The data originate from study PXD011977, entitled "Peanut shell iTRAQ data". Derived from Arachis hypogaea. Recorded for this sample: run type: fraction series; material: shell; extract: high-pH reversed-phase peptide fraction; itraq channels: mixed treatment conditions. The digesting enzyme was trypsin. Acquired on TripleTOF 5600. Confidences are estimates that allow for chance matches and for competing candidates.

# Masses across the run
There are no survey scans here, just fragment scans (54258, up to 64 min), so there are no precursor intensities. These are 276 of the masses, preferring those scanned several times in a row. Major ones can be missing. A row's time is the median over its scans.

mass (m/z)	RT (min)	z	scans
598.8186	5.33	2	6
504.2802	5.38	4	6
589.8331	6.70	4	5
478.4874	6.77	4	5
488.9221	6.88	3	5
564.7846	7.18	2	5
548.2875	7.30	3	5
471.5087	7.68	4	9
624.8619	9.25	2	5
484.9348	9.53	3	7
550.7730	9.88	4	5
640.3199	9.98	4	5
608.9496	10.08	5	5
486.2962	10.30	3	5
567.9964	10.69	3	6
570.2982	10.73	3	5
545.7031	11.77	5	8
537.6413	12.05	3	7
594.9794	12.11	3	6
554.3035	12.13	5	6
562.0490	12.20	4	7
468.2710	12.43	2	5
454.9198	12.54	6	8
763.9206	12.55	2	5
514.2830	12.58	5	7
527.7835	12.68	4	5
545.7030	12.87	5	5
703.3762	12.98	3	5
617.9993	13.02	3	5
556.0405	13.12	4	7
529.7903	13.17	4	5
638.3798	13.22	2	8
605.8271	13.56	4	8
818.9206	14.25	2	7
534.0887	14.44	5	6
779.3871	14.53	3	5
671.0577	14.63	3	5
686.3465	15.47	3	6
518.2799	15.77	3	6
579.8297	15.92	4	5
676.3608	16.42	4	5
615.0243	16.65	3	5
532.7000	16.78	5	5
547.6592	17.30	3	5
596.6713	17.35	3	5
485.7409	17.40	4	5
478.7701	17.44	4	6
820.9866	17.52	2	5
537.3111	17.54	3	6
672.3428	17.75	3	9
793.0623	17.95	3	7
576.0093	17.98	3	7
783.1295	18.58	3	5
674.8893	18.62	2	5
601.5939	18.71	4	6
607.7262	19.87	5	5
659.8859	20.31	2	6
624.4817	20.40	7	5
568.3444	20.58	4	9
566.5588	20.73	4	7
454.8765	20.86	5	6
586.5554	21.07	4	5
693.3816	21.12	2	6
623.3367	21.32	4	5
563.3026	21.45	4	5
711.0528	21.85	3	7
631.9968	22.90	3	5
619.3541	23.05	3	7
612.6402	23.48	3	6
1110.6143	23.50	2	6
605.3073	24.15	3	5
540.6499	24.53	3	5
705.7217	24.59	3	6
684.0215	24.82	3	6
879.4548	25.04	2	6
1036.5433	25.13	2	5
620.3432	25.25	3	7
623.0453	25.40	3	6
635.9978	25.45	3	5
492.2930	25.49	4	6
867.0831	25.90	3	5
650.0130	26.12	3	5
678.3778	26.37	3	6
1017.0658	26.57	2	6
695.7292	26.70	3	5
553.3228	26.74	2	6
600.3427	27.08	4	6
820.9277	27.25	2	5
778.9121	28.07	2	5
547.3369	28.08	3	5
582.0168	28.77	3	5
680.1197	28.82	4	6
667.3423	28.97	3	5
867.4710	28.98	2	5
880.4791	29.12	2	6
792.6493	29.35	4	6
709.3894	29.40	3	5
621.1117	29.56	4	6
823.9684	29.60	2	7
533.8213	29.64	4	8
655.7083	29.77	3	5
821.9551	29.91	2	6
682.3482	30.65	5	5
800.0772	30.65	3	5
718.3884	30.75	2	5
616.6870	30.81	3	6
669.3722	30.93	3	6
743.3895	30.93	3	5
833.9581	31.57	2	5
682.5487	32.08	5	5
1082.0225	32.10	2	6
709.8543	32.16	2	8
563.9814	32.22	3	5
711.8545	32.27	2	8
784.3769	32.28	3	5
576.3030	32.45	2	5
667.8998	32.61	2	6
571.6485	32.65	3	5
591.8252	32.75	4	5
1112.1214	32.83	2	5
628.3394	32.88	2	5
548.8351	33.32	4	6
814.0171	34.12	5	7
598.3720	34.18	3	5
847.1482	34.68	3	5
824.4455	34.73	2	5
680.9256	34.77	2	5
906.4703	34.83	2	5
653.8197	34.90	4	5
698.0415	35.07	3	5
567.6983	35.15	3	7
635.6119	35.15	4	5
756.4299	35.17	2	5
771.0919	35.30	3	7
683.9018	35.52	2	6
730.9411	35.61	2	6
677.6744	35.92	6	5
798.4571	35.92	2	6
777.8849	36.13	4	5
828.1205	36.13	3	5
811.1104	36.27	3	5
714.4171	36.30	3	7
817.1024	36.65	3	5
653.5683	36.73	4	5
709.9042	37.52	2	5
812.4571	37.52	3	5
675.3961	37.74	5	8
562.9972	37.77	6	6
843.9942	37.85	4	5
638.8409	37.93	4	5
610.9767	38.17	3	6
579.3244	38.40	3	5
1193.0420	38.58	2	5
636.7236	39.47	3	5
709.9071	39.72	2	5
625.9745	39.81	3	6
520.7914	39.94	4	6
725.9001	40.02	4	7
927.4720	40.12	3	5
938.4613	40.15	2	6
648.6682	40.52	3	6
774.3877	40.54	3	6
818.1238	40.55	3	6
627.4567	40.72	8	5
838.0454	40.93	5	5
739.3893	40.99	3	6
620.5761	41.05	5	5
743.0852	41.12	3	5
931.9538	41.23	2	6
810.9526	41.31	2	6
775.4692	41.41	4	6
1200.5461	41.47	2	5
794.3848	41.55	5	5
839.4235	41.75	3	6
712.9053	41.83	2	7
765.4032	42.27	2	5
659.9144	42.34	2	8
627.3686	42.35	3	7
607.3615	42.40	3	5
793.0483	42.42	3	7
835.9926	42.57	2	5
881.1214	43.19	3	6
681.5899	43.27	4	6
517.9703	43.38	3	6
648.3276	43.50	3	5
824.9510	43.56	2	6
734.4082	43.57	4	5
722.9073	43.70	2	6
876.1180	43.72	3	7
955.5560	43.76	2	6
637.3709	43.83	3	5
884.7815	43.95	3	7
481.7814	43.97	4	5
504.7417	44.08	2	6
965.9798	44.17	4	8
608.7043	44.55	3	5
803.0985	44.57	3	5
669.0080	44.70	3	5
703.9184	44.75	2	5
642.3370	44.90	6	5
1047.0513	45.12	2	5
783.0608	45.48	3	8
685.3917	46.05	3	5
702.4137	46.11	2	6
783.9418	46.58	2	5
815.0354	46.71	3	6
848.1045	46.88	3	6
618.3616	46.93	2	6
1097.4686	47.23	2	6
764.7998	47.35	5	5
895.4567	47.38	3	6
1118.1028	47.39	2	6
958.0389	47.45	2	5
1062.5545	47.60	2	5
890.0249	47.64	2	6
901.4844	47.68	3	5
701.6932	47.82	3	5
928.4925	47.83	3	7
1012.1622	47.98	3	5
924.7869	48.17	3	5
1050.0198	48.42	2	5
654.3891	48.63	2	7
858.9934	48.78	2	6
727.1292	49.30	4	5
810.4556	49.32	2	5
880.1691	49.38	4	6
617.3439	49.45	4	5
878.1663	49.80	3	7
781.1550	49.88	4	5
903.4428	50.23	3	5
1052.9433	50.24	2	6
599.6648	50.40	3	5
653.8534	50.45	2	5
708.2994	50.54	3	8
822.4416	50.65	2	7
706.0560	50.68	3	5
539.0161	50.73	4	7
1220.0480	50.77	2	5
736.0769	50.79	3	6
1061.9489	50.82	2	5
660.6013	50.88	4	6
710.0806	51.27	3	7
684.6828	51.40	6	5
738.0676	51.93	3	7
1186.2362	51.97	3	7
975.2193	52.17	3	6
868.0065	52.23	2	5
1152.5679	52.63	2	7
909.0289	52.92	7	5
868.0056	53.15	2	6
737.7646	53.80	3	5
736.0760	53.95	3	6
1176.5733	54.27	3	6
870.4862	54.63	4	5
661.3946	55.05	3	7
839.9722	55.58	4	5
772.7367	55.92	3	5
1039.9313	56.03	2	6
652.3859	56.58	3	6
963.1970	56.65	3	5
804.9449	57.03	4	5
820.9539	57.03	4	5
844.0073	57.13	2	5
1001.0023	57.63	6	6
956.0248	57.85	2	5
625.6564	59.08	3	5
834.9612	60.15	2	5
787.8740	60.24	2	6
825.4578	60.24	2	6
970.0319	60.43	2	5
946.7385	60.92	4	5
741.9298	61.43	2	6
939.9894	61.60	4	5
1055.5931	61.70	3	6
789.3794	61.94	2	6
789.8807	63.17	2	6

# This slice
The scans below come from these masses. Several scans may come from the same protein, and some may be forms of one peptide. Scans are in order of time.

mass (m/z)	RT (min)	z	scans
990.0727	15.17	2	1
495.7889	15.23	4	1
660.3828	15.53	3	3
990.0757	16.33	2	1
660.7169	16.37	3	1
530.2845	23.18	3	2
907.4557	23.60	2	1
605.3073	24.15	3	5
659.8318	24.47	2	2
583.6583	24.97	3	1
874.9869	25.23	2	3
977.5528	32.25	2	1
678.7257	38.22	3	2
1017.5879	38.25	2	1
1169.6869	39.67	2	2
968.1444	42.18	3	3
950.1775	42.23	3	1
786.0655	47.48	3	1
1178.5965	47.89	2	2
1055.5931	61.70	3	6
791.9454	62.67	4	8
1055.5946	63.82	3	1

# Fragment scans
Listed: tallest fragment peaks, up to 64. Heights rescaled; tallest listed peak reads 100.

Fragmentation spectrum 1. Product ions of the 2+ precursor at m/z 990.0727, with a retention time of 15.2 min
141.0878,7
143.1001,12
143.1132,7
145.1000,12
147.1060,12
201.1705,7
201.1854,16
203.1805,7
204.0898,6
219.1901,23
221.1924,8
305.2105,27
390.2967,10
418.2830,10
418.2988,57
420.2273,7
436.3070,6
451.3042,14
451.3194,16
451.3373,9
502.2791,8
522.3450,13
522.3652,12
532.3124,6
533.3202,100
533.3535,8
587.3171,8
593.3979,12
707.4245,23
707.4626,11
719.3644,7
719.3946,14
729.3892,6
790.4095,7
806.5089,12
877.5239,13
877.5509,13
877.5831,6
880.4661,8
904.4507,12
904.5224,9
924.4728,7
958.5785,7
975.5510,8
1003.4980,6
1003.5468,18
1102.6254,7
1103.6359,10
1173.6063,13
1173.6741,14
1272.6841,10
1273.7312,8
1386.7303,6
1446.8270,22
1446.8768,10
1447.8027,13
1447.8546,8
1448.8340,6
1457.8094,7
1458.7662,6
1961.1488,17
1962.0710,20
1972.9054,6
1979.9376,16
Rank 1: (itraq8)-IN(deam)GEANVVAVNAAK(itraq8)
Match confidence: confident
Ion assignments: 533.3202 is b2, 418.2988 is b1, 707.4245 is y4, 1446.8270 is y12, 1003.5468 is b7, 451.3194 is y1, 719.3946 is b4, 877.5509 is y6, 522.3652 is y2, 806.5089 is y5, 904.4507 is b6, 593.3979 is y3, 390.2967 is a1, 975.5510 is a7, 1457.8094 is b12, 790.4095 is b5, 1102.6254 is b8, 1386.7303 is b11

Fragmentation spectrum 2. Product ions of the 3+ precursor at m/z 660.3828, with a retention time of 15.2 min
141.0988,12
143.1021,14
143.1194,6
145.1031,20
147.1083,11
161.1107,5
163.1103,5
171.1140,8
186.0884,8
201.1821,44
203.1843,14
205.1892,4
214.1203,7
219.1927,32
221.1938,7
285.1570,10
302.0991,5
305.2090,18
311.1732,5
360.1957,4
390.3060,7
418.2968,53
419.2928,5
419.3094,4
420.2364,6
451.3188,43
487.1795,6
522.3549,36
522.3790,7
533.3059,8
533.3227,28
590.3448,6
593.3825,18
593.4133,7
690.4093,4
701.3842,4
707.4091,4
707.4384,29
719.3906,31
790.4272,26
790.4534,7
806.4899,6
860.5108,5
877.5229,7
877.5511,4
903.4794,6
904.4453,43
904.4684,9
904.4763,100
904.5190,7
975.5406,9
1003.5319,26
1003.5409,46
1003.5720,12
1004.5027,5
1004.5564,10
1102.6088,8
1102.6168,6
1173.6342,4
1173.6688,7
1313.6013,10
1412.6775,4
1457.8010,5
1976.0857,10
The same neutral mass as scan 1, at another charge and at about the same time. Recurring here: that scan's b7, b8, b12, y1, y2, y4, y5 and y6.
Rank 1: (itraq8)-IN(deam)GEANVVAVNAAK(itraq8)
Match confidence: confident
Ion assignments: 418.2968 is b1, 451.3188 is y1, 522.3549 is y2, 719.3906 is b4, 707.4384 is y4, 533.3227 is b2, 1003.5319 is b7, 790.4272 is b5, 593.3825 is y3, 285.1570 is int(ANV), 975.5406 is a7, 904.4684 is b6, 1102.6088 is b8, 390.3060 is a1, 590.3448 is b3, 806.4899 is y5, 302.0991 is int(N(deam)GE), 1457.8010 is b12, 860.5108 is y6-NH3, 877.5511 is y6, 1173.6342 is b9, 690.4093 is y4-NH3, 701.3842 is b4-H2O

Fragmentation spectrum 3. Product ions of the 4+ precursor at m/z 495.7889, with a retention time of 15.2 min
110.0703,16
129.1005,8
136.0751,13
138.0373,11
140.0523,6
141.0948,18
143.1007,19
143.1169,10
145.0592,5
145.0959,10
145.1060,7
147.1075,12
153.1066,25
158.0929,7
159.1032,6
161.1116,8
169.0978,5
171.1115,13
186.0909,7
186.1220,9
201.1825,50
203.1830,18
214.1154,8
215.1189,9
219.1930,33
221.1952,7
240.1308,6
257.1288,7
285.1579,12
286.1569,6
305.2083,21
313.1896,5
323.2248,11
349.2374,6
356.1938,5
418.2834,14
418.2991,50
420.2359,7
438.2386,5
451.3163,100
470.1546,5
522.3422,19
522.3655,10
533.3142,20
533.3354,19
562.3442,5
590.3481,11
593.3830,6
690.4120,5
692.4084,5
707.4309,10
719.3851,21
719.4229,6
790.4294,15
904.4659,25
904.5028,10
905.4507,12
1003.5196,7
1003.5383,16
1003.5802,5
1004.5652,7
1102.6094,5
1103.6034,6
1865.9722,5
Rank 1: (itraq8)-IN(deam)GEANVVAVNAAK(itraq8) at M+1
Match confidence: probable
Ion assignments: 451.3163 is y1, 418.2991 is b1, 904.4659 is b6, 719.3851 is b4, 533.3142 is b2, 1003.5383 is b7, 790.4294 is b5, 285.1579 is int(ANV), 590.3481 is b3, 707.4309 is y4, 522.3655 is y2, 1103.6034 is b8 iso1, 593.3830 is y3, 356.1938 is int(AVNA), 1102.6094 is b8, 562.3442 is a3, 690.4120 is y4-NH3, 313.1896 is int(NVV)

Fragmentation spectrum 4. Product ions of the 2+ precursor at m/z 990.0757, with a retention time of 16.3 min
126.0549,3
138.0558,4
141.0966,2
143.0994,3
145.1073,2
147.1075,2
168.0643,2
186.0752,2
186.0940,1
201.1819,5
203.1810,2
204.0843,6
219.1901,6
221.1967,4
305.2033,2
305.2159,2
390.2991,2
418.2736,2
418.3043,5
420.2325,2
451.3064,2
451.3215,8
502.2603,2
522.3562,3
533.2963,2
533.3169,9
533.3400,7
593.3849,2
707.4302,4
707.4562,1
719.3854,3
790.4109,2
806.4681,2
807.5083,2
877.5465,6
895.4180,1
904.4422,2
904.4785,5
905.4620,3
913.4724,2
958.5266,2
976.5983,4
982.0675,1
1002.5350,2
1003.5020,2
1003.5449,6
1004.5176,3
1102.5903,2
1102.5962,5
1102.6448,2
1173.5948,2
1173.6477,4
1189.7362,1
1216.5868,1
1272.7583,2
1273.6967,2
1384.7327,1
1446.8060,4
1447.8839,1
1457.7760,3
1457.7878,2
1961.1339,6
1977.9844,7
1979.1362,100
The same precursor as scan 1. Shared peaks include that scan's b7, b12, y1, y2, y3, y4, y6 and y12.
Rank 1: (itraq8)-IN(deam)GEANVVAVNAAK(itraq8)
Match confidence: confident
Ion assignments: 1979.1362 is parent, 533.3169 is b2, 451.3215 is y1, 1003.5449 is b7, 877.5465 is y6, 418.3043 is b1, 904.4785 is b6, 1102.5962 is b8, 1173.6477 is b9, 1446.8060 is y12, 976.5983 is y7, 707.4302 is y4, 719.3854 is b4, 522.3562 is y2, 790.4109 is b5, 593.3849 is y3, 390.2991 is a1, 1457.7878 is b12, 1189.7362 is y9

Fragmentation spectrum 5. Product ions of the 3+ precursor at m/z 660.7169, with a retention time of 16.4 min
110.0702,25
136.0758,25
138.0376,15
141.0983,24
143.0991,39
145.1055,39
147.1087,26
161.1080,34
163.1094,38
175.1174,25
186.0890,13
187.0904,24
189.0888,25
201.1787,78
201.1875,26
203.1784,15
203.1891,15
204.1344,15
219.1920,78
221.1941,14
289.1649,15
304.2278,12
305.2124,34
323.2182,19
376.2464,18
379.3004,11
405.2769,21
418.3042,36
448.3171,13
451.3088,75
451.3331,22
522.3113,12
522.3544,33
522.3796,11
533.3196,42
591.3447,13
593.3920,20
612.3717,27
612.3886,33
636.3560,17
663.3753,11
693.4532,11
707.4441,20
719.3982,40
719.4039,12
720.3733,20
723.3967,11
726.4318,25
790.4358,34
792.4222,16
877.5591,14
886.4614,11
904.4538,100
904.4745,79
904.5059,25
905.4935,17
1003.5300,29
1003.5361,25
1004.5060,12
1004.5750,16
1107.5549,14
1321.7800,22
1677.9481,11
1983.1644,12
Rank 1: (itraq8)-IN(deam)GEANVVAVNAAK(itraq8) at M+1
Match confidence: possible
Ion assignments: 904.4745 is b6, 533.3196 is b2, 719.3982 is b4, 418.3042 is b1, 305.2124 is intact tag, 790.4358 is b5, 522.3544 is y2, 1003.5361 is b7, 593.3920 is y3, 707.4441 is y4, 877.5591 is y6, 886.4614 is b6-H2O

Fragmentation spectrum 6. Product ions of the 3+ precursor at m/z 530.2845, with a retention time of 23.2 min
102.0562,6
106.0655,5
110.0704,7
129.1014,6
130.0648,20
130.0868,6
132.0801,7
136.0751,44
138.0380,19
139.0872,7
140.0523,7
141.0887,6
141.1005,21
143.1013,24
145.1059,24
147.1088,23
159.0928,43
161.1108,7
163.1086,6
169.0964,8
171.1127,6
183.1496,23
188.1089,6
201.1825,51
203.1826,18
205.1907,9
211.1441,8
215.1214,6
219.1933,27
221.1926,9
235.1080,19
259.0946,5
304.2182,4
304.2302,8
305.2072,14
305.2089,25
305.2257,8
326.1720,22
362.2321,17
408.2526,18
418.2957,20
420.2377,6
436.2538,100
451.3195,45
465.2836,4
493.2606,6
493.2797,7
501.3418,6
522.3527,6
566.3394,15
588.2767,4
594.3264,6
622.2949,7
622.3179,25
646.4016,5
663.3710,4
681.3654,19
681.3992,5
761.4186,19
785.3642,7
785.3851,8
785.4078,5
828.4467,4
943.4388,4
Rank 1: (itraq8)-MPLDFDDK(itraq8)
Match confidence: confident
Ion assignments: 436.2538 is b1, 451.3195 is y1, 326.1720 is int(PLD), 761.4186 is b4, 681.3654 is y3, 408.2526 is a1, 566.3394 is y2, 646.4016 is b3, 663.3710 is y3-H2O, 828.4467 is y4

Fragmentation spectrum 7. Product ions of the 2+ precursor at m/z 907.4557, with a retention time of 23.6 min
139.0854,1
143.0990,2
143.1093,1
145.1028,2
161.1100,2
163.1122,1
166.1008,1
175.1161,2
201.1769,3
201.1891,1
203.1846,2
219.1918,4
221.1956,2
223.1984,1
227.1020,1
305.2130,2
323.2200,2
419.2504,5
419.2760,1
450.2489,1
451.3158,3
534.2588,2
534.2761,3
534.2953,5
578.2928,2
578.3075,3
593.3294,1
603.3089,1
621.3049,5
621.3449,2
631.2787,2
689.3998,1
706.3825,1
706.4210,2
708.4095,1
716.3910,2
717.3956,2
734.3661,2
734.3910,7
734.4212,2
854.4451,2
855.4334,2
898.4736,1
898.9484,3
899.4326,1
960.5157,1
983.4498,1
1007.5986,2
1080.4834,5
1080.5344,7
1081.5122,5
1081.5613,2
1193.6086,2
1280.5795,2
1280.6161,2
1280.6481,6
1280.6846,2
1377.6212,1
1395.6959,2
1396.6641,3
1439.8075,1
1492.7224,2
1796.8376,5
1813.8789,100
Rank 1: (itraq8)-NDSIPEFEQFQR
Match confidence: confident
Ion assignments: 1813.8789 is parent, 734.3910 is b4, 621.3049 is b3, 419.2504 is b1, 1080.4834 is y8, 898.9484 is parent-NH3 2+, 578.3075 is y4, 534.2761 is b2, 1193.6086 is y9, 175.1161 is y1, 716.3910 is b4-H2O, 1280.6161 is y10, 593.3294 is a3, 450.2489 is y3, 603.3089 is b3-H2O, 983.4498 is y7, 1377.6212 is y11-H2O

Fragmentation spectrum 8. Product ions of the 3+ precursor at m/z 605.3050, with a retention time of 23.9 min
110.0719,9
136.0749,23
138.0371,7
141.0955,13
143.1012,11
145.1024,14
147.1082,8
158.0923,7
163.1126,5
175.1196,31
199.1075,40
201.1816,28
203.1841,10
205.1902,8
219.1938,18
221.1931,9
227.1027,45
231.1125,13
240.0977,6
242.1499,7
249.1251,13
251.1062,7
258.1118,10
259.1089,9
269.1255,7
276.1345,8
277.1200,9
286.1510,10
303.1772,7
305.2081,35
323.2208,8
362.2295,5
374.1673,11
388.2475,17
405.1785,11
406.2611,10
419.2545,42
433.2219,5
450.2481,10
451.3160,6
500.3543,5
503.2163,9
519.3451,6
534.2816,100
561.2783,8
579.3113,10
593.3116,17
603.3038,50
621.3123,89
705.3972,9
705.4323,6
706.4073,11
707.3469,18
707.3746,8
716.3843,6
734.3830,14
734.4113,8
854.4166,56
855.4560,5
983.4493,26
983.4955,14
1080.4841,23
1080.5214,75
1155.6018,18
Same neutral mass as scan 7, at another charge and at about the same time. The peaks in common include that scan's b1, b2, b3, y1, y3 and y7.
Rank 1: (itraq8)-NDSIPEFEQFQR
Match confidence: confident
Ion assignments: 534.2816 is b2, 621.3123 is b3, 1080.5214 is y8, 854.4166 is y6, 603.3038 is b3-H2O, 227.1027 is int(PE), 419.2545 is b1, 199.1075 is int(PE-CO), 175.1196 is y1, 983.4493 is y7, 707.3469 is y5, 593.3116 is a3, 249.1251 is int(EF-CO), 706.4073 is a4, 405.1785 is int(FEQ), 450.2481 is y3, 286.1510 is y2-NH3, 259.1089 is int(EF-H2O), 277.1200 is int(EF), 503.2163 is int(PEFE), 734.4113 is b4, 561.2783 is y4-NH3, 276.1345 is int(QF), 158.0923 is y1-NH3, 303.1772 is y2, 716.3843 is b4-H2O, 433.2219 is y3-NH3

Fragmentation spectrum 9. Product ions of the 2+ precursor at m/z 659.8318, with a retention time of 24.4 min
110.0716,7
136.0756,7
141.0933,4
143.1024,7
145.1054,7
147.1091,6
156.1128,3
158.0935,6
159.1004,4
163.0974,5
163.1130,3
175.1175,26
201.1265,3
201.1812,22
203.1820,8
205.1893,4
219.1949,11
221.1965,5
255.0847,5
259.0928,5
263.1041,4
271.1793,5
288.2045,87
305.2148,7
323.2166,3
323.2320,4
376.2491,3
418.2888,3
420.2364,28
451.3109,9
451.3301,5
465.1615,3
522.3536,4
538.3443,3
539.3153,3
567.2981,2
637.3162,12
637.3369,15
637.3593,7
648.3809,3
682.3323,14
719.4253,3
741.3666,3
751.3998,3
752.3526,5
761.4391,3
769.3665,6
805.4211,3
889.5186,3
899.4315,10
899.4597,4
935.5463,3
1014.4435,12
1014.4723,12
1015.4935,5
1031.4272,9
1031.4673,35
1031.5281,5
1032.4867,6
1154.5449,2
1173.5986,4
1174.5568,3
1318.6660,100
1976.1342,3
Rank 1: (itraq8)-DFDSFDLR
Match confidence: confident
Ion assignments: 288.2045 is y2, 1031.4673 is b6, 420.2364 is b1, 175.1175 is y1, 637.3369 is y5, 682.3323 is b3, 899.4315 is y7, 158.0935 is y1-NH3, 769.3665 is b4, 271.1793 is y2-NH3, 752.3526 is y6, 539.3153 is a2, 465.1615 is int(DSFD), 741.3666 is a4, 567.2981 is b2

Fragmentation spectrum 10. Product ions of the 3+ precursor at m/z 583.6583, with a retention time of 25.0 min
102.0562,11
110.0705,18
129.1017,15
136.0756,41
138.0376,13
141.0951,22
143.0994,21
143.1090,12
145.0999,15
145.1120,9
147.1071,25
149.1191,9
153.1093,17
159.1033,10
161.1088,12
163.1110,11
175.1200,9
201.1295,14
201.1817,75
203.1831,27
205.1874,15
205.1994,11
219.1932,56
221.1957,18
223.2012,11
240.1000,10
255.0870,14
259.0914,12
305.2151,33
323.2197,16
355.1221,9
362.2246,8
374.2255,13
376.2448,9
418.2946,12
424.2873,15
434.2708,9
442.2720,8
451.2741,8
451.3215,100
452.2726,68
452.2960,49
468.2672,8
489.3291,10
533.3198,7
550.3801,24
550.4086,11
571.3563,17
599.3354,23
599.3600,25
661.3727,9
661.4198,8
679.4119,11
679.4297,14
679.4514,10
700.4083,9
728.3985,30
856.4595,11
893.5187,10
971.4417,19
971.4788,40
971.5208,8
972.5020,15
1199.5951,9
Rank 1: (itraq8)-FFEQDVEVK(itraq8)
Match confidence: confident
Ion assignments: 451.3215 is y1, 452.2726 is b1, 971.4788 is b5, 305.2151 is intact tag, 728.3985 is b3, 599.3600 is b2, 550.3801 is y2, 571.3563 is a2, 424.2873 is a1, 679.4297 is y3, 856.4595 is b4, 102.0562 is imm. E, 893.5187 is y5, 700.4083 is a3, 1199.5951 is b7, 661.4198 is y3-H2O

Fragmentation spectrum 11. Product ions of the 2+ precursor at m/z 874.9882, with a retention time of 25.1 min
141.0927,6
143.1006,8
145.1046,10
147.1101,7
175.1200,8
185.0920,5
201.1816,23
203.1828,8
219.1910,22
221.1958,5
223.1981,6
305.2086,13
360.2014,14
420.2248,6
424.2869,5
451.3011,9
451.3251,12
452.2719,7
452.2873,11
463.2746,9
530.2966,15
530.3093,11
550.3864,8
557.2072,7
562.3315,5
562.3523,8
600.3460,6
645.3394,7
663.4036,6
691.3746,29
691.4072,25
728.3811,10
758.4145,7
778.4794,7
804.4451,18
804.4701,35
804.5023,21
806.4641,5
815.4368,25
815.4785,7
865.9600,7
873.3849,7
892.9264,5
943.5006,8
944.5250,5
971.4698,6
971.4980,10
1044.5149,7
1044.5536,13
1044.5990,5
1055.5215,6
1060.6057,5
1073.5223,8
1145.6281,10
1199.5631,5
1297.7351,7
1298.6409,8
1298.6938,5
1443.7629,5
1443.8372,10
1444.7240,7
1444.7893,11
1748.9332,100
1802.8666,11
The same neutral mass as scan 10, at another charge and at about the same time. Recurring here: scan 10's b3, b5, y1 and y2.
Rank 1: (itraq8)-FFEQDVEVK(itraq8)
Match confidence: probable
Ion assignments: 305.2086 is intact tag, 451.3251 is y1, 452.2873 is b1, 728.3811 is b3, 1298.6409 is b8, 550.3864 is y2, 971.4698 is b5, 424.2869 is a1

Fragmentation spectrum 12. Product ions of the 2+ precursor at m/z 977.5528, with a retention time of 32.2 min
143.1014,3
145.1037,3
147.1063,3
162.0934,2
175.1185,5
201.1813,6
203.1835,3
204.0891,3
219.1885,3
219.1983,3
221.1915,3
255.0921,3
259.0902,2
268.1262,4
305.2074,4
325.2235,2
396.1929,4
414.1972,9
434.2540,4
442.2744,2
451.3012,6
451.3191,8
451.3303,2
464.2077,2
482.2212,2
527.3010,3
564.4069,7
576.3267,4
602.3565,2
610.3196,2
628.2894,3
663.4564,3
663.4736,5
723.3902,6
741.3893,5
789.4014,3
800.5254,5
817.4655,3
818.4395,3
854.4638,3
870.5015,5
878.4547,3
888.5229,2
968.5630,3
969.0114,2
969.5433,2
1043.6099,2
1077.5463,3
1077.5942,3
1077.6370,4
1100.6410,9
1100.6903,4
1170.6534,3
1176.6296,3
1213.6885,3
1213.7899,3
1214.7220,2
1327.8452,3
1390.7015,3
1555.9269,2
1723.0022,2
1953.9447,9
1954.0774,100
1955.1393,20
Rank 1: (ac)-ATPSTQIIGGWHVIK(itraq8)
Match confidence: confident
Ion assignments: 1100.6410 is y7, 451.3191 is y1, 564.4069 is y2, 870.5015 is y13 2+, 741.3893 is b7, 800.5254 is y4, 663.4736 is y3, 968.5630 is parent-H2O 2+, 1390.7015 is b13, 854.4638 is b8, 628.2894 is b6, 1555.9269 is y11, 1723.0022 is y13-NH3, 482.2212 is b5-H2O, 1043.6099 is y6

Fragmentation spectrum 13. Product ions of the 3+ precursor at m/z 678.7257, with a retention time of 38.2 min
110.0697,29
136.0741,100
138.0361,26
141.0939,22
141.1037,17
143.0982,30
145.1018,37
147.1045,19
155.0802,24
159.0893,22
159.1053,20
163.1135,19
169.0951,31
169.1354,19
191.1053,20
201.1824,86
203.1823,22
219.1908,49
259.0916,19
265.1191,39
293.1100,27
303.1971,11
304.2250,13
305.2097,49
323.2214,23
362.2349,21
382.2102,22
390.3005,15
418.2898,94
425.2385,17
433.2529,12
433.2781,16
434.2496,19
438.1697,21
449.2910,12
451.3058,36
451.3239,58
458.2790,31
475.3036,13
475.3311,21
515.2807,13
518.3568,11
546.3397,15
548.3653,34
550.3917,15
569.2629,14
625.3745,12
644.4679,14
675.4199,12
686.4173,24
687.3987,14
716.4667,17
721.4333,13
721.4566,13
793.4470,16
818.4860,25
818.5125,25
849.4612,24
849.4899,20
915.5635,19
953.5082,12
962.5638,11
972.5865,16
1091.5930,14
Rank 1: EYYILPAIVGPPGGGVK(itraq8)
Match confidence: confident
Ion assignments: 136.0741 is imm. Y, 451.3239 is y1, 265.1191 is a2, 458.2790 is y7 2+, 293.1100 is b2, 818.5125 is y6, 438.1697 is b3-H2O, 915.5635 is y7, 972.5865 is y8, 550.3917 is y2, 569.2629 is b4, 721.4566 is y5

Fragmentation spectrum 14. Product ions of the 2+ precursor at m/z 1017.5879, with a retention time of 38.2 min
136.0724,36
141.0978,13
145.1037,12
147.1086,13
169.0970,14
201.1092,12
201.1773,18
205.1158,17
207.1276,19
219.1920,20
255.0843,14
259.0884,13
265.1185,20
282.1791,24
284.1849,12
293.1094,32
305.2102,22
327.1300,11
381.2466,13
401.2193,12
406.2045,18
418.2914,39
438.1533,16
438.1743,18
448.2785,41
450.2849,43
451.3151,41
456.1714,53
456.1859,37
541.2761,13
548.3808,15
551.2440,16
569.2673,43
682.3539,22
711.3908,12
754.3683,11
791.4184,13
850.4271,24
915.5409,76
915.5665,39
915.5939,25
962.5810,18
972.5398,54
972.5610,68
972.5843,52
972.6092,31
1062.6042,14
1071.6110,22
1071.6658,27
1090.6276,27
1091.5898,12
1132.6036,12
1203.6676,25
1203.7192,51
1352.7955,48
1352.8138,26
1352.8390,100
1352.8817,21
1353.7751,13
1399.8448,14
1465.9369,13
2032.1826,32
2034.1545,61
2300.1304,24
Same neutral mass as scan 13, at another charge and at about the same time. Shared peaks include that scan's b2, b4, y1, y7 and y8.
Rank 1: EYYILPAIVGPPGGGVK(itraq8)
Match confidence: confident
Ion assignments: 456.1714 is b3, 972.5843 is y8, 569.2673 is b4, 451.3151 is y1, 915.5665 is y7, 293.1094 is b2, 1071.6658 is y9, 1352.8138 is y12, 850.4271 is b7, 682.3539 is b5, 265.1185 is a2, 438.1743 is b3-H2O, 551.2440 is b4-H2O, 1062.6042 is b9, 1465.9369 is y13

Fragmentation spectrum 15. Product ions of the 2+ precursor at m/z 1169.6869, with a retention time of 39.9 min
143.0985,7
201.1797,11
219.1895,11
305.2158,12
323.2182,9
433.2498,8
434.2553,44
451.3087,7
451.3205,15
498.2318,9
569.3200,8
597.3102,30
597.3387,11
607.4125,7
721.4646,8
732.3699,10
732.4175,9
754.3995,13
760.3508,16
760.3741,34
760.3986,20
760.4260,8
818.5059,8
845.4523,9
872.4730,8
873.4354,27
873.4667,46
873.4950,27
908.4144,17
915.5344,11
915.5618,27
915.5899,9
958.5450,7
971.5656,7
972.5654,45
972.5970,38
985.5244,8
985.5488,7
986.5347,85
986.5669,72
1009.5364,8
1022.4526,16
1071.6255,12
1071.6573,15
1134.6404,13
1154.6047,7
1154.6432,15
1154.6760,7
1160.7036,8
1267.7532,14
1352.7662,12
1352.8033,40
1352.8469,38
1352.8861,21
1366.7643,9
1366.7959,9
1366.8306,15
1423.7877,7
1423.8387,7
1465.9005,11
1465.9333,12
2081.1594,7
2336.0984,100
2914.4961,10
Against scan 14, this peptide measures about 304.20 Da heavier. Shared peaks include that scan's y1, y7, y8, y9 and y12. Moved by the same mass: that scan's b2 to 597.3102, b3 to 760.3741, b4 to 873.4667, b5 to 986.5347, b7 to 1154.6432.
Rank 1: (itraq8)-EYYILPAIVGPPGGGVK(itraq8)
Match confidence: confident
Ion assignments: 986.5347 is b5, 873.4667 is b4, 972.5654 is y8, 434.2553 is b1, 1352.8033 is y12, 760.3741 is b3, 597.3102 is b2, 915.5618 is y7, 1154.6432 is b7, 1071.6573 is y9, 451.3205 is y1, 305.2158 is intact tag, 1465.9005 is y13, 1366.7959 is b9, 569.3200 is a2, 818.5059 is y6, 721.4646 is y5, 1423.8387 is b10, 607.4125 is y3

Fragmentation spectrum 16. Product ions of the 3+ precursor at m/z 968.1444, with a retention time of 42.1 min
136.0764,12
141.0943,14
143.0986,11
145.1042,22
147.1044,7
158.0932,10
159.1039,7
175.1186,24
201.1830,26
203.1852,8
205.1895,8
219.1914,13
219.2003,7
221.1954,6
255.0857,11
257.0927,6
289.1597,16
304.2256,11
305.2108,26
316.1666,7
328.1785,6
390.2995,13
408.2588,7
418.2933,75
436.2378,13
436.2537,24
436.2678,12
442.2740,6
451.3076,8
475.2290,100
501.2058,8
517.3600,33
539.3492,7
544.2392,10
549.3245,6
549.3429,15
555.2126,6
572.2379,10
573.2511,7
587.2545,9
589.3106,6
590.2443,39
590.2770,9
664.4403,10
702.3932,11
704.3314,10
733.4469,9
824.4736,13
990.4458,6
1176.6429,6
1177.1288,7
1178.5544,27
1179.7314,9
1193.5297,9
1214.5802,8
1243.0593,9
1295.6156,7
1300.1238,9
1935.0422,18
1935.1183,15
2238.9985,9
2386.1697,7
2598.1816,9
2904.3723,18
Rank 1: (itraq8)-LVFC(cam)VAGSPTC(cam)LDIGRFDN(deam)GEGGR
Match confidence: probable
Ion assignments: 475.2290 is y5, 418.2933 is b1, 590.2443 is y6, 517.3600 is b2, 1178.5544 is y11, 305.2108 is intact tag, 175.1186 is y1, 289.1597 is y3, 390.2995 is a1, 824.4736 is b4, 572.2379 is y6-H2O, 158.0932 is y1-NH3, 664.4403 is b3, 1193.5297 is y22 2+, 2238.9985 is y21, 1243.0593 is y23 2+, 1214.5802 is b19 2+, 990.4458 is y19 2+

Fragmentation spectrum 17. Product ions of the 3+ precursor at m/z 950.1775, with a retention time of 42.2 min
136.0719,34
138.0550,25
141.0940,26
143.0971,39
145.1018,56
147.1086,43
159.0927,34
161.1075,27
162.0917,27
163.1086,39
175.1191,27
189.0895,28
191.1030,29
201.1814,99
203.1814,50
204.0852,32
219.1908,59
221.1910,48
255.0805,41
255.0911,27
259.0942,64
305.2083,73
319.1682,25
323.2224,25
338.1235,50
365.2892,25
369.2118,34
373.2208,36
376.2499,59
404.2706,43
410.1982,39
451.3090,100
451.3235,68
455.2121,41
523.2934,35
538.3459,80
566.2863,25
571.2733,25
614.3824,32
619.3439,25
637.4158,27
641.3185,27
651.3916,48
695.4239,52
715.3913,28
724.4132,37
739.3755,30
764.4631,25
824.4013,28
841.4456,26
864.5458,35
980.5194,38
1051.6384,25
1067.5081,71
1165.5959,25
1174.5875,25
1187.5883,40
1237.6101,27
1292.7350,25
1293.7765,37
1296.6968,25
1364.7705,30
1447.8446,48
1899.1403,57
Rank 1: (itraq8)-M(ox)AGPFQDVAFATPIGATSAPFK(itraq8)
Match confidence: possible
Ion assignments: 305.2083 is intact tag, 1067.5081 is b7, 451.3235 is y1, 724.4132 is y12-NH3 2+, 523.2934 is b2, 1237.6101 is b9, 1292.7350 is y10

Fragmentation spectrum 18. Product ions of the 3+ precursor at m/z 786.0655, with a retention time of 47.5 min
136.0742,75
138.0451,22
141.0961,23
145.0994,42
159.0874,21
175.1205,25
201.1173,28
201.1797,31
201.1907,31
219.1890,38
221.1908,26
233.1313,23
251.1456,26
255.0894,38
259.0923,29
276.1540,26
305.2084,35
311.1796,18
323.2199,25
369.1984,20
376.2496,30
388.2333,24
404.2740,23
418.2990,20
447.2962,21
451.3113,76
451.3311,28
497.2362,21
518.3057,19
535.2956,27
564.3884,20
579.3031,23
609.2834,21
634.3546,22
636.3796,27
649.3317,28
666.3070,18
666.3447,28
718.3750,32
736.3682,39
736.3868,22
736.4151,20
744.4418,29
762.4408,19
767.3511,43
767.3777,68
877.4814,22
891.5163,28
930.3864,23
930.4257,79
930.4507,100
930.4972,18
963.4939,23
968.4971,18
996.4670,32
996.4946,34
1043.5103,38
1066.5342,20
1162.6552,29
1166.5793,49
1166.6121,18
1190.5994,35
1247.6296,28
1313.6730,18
Rank 1: (itraq8)-TENSPYLGFIYTSFQER
Match confidence: confident
Ion assignments: 930.4257 is y7, 136.0742 is imm. Y, 767.3777 is y6, 1043.5103 is y8, 1190.5994 is y9, 996.4946 is b6, 718.3750 is b4-H2O, 1247.6296 is y10, 535.2956 is b2, 175.1205 is y1, 579.3031 is y4, 736.3868 is b4, 1166.6121 is b8, 1313.6730 is b9

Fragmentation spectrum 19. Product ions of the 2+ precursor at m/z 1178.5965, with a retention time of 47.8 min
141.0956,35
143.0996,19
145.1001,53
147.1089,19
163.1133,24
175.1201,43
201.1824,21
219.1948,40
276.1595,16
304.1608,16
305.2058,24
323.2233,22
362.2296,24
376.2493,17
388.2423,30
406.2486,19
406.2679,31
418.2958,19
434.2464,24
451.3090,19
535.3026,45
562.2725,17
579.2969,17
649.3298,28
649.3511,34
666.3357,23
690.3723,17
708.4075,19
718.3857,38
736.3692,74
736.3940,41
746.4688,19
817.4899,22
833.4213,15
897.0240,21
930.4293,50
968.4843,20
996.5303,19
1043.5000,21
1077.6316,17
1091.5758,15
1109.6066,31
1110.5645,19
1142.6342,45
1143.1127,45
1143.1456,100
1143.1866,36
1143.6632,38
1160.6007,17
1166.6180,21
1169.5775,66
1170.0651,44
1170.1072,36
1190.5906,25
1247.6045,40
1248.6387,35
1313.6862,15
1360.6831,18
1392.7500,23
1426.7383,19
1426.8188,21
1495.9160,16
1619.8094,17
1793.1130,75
Same neutral mass as scan 18, in a different charge state and at about the same time. Shared peaks include scan 18's b8, b9, y1, y4, y7, y8, y9 and y10.
Rank 1: (itraq8)-TENSPYLGFIYTSFQER
Match confidence: confident
Ion assignments: 736.3692 is b4, 1169.5775 is parent-H2O 2+, 930.4293 is y7, 535.3026 is b2, 1170.0651 is parent-NH3 2+, 175.1201 is y1, 1247.6045 is y10, 649.3511 is b3, 406.2679 is b1, 1190.5906 is y9, 1166.6180 is b8, 1043.5000 is y8, 1426.7383 is b10, 1360.6831 is y11, 562.2725 is y4-NH3, 579.2969 is y4, 304.1608 is y2, 1091.5758 is b7-H2O, 833.4213 is b5, 1313.6862 is b9

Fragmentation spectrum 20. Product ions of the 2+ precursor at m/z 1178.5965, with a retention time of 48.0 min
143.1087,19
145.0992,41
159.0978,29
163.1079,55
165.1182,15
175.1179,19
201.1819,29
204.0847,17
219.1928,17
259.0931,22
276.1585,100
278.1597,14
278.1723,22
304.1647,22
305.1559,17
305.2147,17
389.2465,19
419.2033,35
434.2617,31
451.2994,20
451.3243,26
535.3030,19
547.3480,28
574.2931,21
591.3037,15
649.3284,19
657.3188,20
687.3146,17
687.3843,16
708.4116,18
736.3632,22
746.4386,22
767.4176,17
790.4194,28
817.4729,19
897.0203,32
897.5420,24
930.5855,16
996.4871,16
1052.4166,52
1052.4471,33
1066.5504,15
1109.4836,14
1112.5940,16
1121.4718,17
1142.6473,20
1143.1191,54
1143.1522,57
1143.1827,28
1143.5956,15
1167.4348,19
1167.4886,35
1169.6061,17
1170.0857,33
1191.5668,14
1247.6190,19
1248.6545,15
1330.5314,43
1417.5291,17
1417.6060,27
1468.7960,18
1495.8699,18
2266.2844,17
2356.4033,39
The same precursor as scan 19 and at about the same time. Shared peaks include that scan's b2, b4, y1, y2 and y10.
Rank 1: (itraq8)-TENSPYLGFIYTSFQER
Match confidence: probable
Ion assignments: 1170.0857 is parent-NH3 2+, 304.1647 is y2, 736.3632 is b4, 175.1179 is y1, 535.3030 is b2, 1247.6190 is y10, 1169.6061 is parent-H2O 2+, 996.4871 is b6

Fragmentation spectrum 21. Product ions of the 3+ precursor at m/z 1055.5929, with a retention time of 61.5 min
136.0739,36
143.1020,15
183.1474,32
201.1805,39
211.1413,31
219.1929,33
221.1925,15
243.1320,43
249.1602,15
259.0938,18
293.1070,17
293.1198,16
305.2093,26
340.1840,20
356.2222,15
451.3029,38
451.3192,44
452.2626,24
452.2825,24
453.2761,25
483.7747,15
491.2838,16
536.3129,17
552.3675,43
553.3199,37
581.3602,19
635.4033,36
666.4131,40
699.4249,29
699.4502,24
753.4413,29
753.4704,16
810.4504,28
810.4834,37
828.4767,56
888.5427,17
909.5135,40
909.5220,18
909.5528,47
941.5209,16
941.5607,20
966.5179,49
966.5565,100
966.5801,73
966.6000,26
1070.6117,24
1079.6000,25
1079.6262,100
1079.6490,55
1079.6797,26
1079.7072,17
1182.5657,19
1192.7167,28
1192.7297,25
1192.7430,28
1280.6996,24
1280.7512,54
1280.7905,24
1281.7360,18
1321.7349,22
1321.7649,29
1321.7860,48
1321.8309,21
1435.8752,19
Rank 1: (itraq8)-FTISGVGILEIYEGTPLEIEFTK(itraq8)
Match confidence: confident
Ion assignments: 966.5565 is b7, 828.4767 is y4, 1079.6490 is b8, 1280.7512 is y8, 451.3192 is y1, 552.3675 is y2, 666.4131 is b3, 553.3199 is b2, 136.0739 is imm. Y, 1321.7649 is b10, 753.4413 is b4, 699.4249 is y3, 810.4504 is b5, 1192.7297 is b9, 452.2825 is b1, 1070.6117 is y6, 340.1840 is int(PLE), 941.5607 is y5, 909.5220 is b6

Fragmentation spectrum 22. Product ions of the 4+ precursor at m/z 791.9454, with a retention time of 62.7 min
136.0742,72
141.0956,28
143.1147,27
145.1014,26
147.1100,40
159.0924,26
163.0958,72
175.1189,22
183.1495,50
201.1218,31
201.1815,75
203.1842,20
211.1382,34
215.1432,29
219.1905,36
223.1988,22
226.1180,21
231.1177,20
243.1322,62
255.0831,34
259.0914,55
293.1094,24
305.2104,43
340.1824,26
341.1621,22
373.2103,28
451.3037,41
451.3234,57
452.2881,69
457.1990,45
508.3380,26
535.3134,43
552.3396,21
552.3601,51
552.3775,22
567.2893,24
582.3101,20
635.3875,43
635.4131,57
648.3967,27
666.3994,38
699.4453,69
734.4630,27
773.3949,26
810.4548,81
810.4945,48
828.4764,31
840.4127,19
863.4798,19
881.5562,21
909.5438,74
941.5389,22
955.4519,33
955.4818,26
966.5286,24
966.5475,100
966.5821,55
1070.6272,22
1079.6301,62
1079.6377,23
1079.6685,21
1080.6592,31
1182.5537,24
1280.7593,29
The same neutral mass as scan 21, in a different charge state. Shared peaks include scan 21's b1, b5, b7, b8, y1, y2, y4 and y8.
Rank 1: (itraq8)-FTISGVGILEIYEGTPLEIEFTK(itraq8)
Match confidence: probable
Ion assignments: 966.5475 is b7, 810.4548 is b5, 909.5438 is b6, 136.0742 is imm. Y, 452.2881 is b1, 699.4453 is y3, 451.3234 is y1, 552.3601 is y2, 535.3134 is b2-H2O, 828.4764 is y4, 1280.7593 is y8, 648.3967 is b3-H2O, 1079.6377 is b8

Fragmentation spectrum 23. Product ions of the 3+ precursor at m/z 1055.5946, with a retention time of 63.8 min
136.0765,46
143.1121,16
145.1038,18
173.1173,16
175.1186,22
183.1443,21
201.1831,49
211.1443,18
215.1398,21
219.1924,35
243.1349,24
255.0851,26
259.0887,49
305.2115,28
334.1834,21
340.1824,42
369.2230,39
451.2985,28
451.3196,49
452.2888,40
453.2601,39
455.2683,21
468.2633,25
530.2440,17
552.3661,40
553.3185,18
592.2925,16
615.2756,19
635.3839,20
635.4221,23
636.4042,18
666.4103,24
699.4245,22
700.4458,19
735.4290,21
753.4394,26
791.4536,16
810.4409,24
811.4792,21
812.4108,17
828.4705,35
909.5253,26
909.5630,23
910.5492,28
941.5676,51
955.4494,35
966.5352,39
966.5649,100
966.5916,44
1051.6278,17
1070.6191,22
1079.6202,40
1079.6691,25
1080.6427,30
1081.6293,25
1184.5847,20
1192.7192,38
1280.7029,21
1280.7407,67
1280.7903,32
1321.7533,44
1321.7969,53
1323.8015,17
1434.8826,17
The same precursor as scan 21, but 2 min later. Recurring here: that scan's b10, y1, y2, y3, y4, y5, y6 and y8.
Rank 1: (itraq8)-FTISGVGILEIYEGTPLEIEFTK(itraq8)
Match confidence: confident
Ion assignments: 966.5649 is b7, 1280.7407 is y8, 941.5676 is y5, 451.3196 is y1, 136.0765 is imm. Y, 1321.7533 is b10, 340.1824 is int(PLE), 552.3661 is y2, 452.2888 is b1, 1079.6202 is b8, 1192.7192 is b9, 828.4705 is y4, 305.2115 is intact tag, 753.4394 is b4, 909.5253 is b6, 666.4103 is b3, 699.4245 is y3, 1070.6191 is y6, 735.4290 is b4-H2O, 553.3185 is b2

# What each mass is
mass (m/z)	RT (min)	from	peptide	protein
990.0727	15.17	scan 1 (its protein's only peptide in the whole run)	(itraq8)-IN(deam)GEANVVAVNAAK(itraq8)	NAD-dependent epimerase/dehydratase domain-containing protein (A0A444WVP5) (rests on one peptide)
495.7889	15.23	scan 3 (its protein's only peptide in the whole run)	(itraq8)-IN(deam)GEANVVAVNAAK(itraq8) at M+1	NAD-dependent epimerase/dehydratase domain-containing protein (A0A444WVP5) (rests on one peptide)
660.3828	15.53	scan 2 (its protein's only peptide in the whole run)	(itraq8)-IN(deam)GEANVVAVNAAK(itraq8)	NAD-dependent epimerase/dehydratase domain-containing protein (A0A444WVP5) (rests on one peptide)
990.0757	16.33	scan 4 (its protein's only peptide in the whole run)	(itraq8)-IN(deam)GEANVVAVNAAK(itraq8)	NAD-dependent epimerase/dehydratase domain-containing protein (A0A444WVP5) (rests on one peptide)
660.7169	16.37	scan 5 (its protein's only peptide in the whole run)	(itraq8)-IN(deam)GEANVVAVNAAK(itraq8) at M+1 (uncertain)	NAD-dependent epimerase/dehydratase domain-containing protein (A0A444WVP5), if the peptide is right (rests on one peptide)
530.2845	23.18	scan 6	(itraq8)-MPLDFDDK(itraq8)	Dual specificity protein phosphatase 4 (A0A445BGJ5)
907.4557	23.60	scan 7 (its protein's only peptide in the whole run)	(itraq8)-NDSIPEFEQFQR	Uncharacterized protein (A0A445EW65) (rests on one peptide)
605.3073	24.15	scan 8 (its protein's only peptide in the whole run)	(itraq8)-NDSIPEFEQFQR	Uncharacterized protein (A0A445EW65) (rests on one peptide)
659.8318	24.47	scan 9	(itraq8)-DFDSFDLR	Dual specificity protein phosphatase 4 (A0A445BGJ5)
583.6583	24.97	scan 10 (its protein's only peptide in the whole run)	(itraq8)-FFEQDVEVK(itraq8)	Fe2OG dioxygenase domain-containing protein (A0A444Y364) (rests on one peptide)
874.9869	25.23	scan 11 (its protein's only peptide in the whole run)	(itraq8)-FFEQDVEVK(itraq8)	Fe2OG dioxygenase domain-containing protein (A0A444Y364) (rests on one peptide)
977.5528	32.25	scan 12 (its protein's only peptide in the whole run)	(ac)-ATPSTQIIGGWHVIK(itraq8)	Cystatin domain-containing protein (A0A445AMF4) (rests on one peptide)
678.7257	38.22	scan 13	EYYILPAIVGPPGGGVK(itraq8)	Uncharacterized protein (A0A444YYD4)
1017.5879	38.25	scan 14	EYYILPAIVGPPGGGVK(itraq8)	Uncharacterized protein (A0A444YYD4)
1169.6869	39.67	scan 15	(itraq8)-EYYILPAIVGPPGGGVK(itraq8)	Uncharacterized protein (A0A444YYD4)
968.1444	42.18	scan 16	(itraq8)-LVFC(cam)VAGSPTC(cam)LDIGRFDN(deam)GEGGR	Uncharacterized protein (A0A444YYD4)
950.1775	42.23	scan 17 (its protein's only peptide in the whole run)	(itraq8)-M(ox)AGPFQDVAFATPIGATSAPFK(itraq8) (uncertain)	Peptidyl-prolyl cis-trans isomerase (A0A0A6ZDY1), if the peptide is right (rests on one peptide)
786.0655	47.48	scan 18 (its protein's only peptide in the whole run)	(itraq8)-TENSPYLGFIYTSFQER	SAD1-1 (rests on one peptide)
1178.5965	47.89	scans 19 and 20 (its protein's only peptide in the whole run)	(itraq8)-TENSPYLGFIYTSFQER	SAD1-1 (rests on one peptide)
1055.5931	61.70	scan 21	(itraq8)-FTISGVGILEIYEGTPLEIEFTK(itraq8)	Uncharacterized protein (A0A444YYD4)
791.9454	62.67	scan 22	(itraq8)-FTISGVGILEIYEGTPLEIEFTK(itraq8)	Uncharacterized protein (A0A444YYD4)
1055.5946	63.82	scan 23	(itraq8)-FTISGVGILEIYEGTPLEIEFTK(itraq8)	Uncharacterized protein (A0A444YYD4)

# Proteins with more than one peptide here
- Scans 6 and 9: 2 peptides of Dual specificity protein phosphatase 4 (Ahy_A09g042676, A0A445BGJ5). These scans cover residues 161-168 and 292-299 of its 390 residues.
- Scans 13, 14, 15, 16, 21, 22 and 23: 3 peptides of Uncharacterized protein (Ahy_B05g074262, A0A444YYD4). These scans cover residues 35-51, 79-101 and 153-176 of its 359 residues.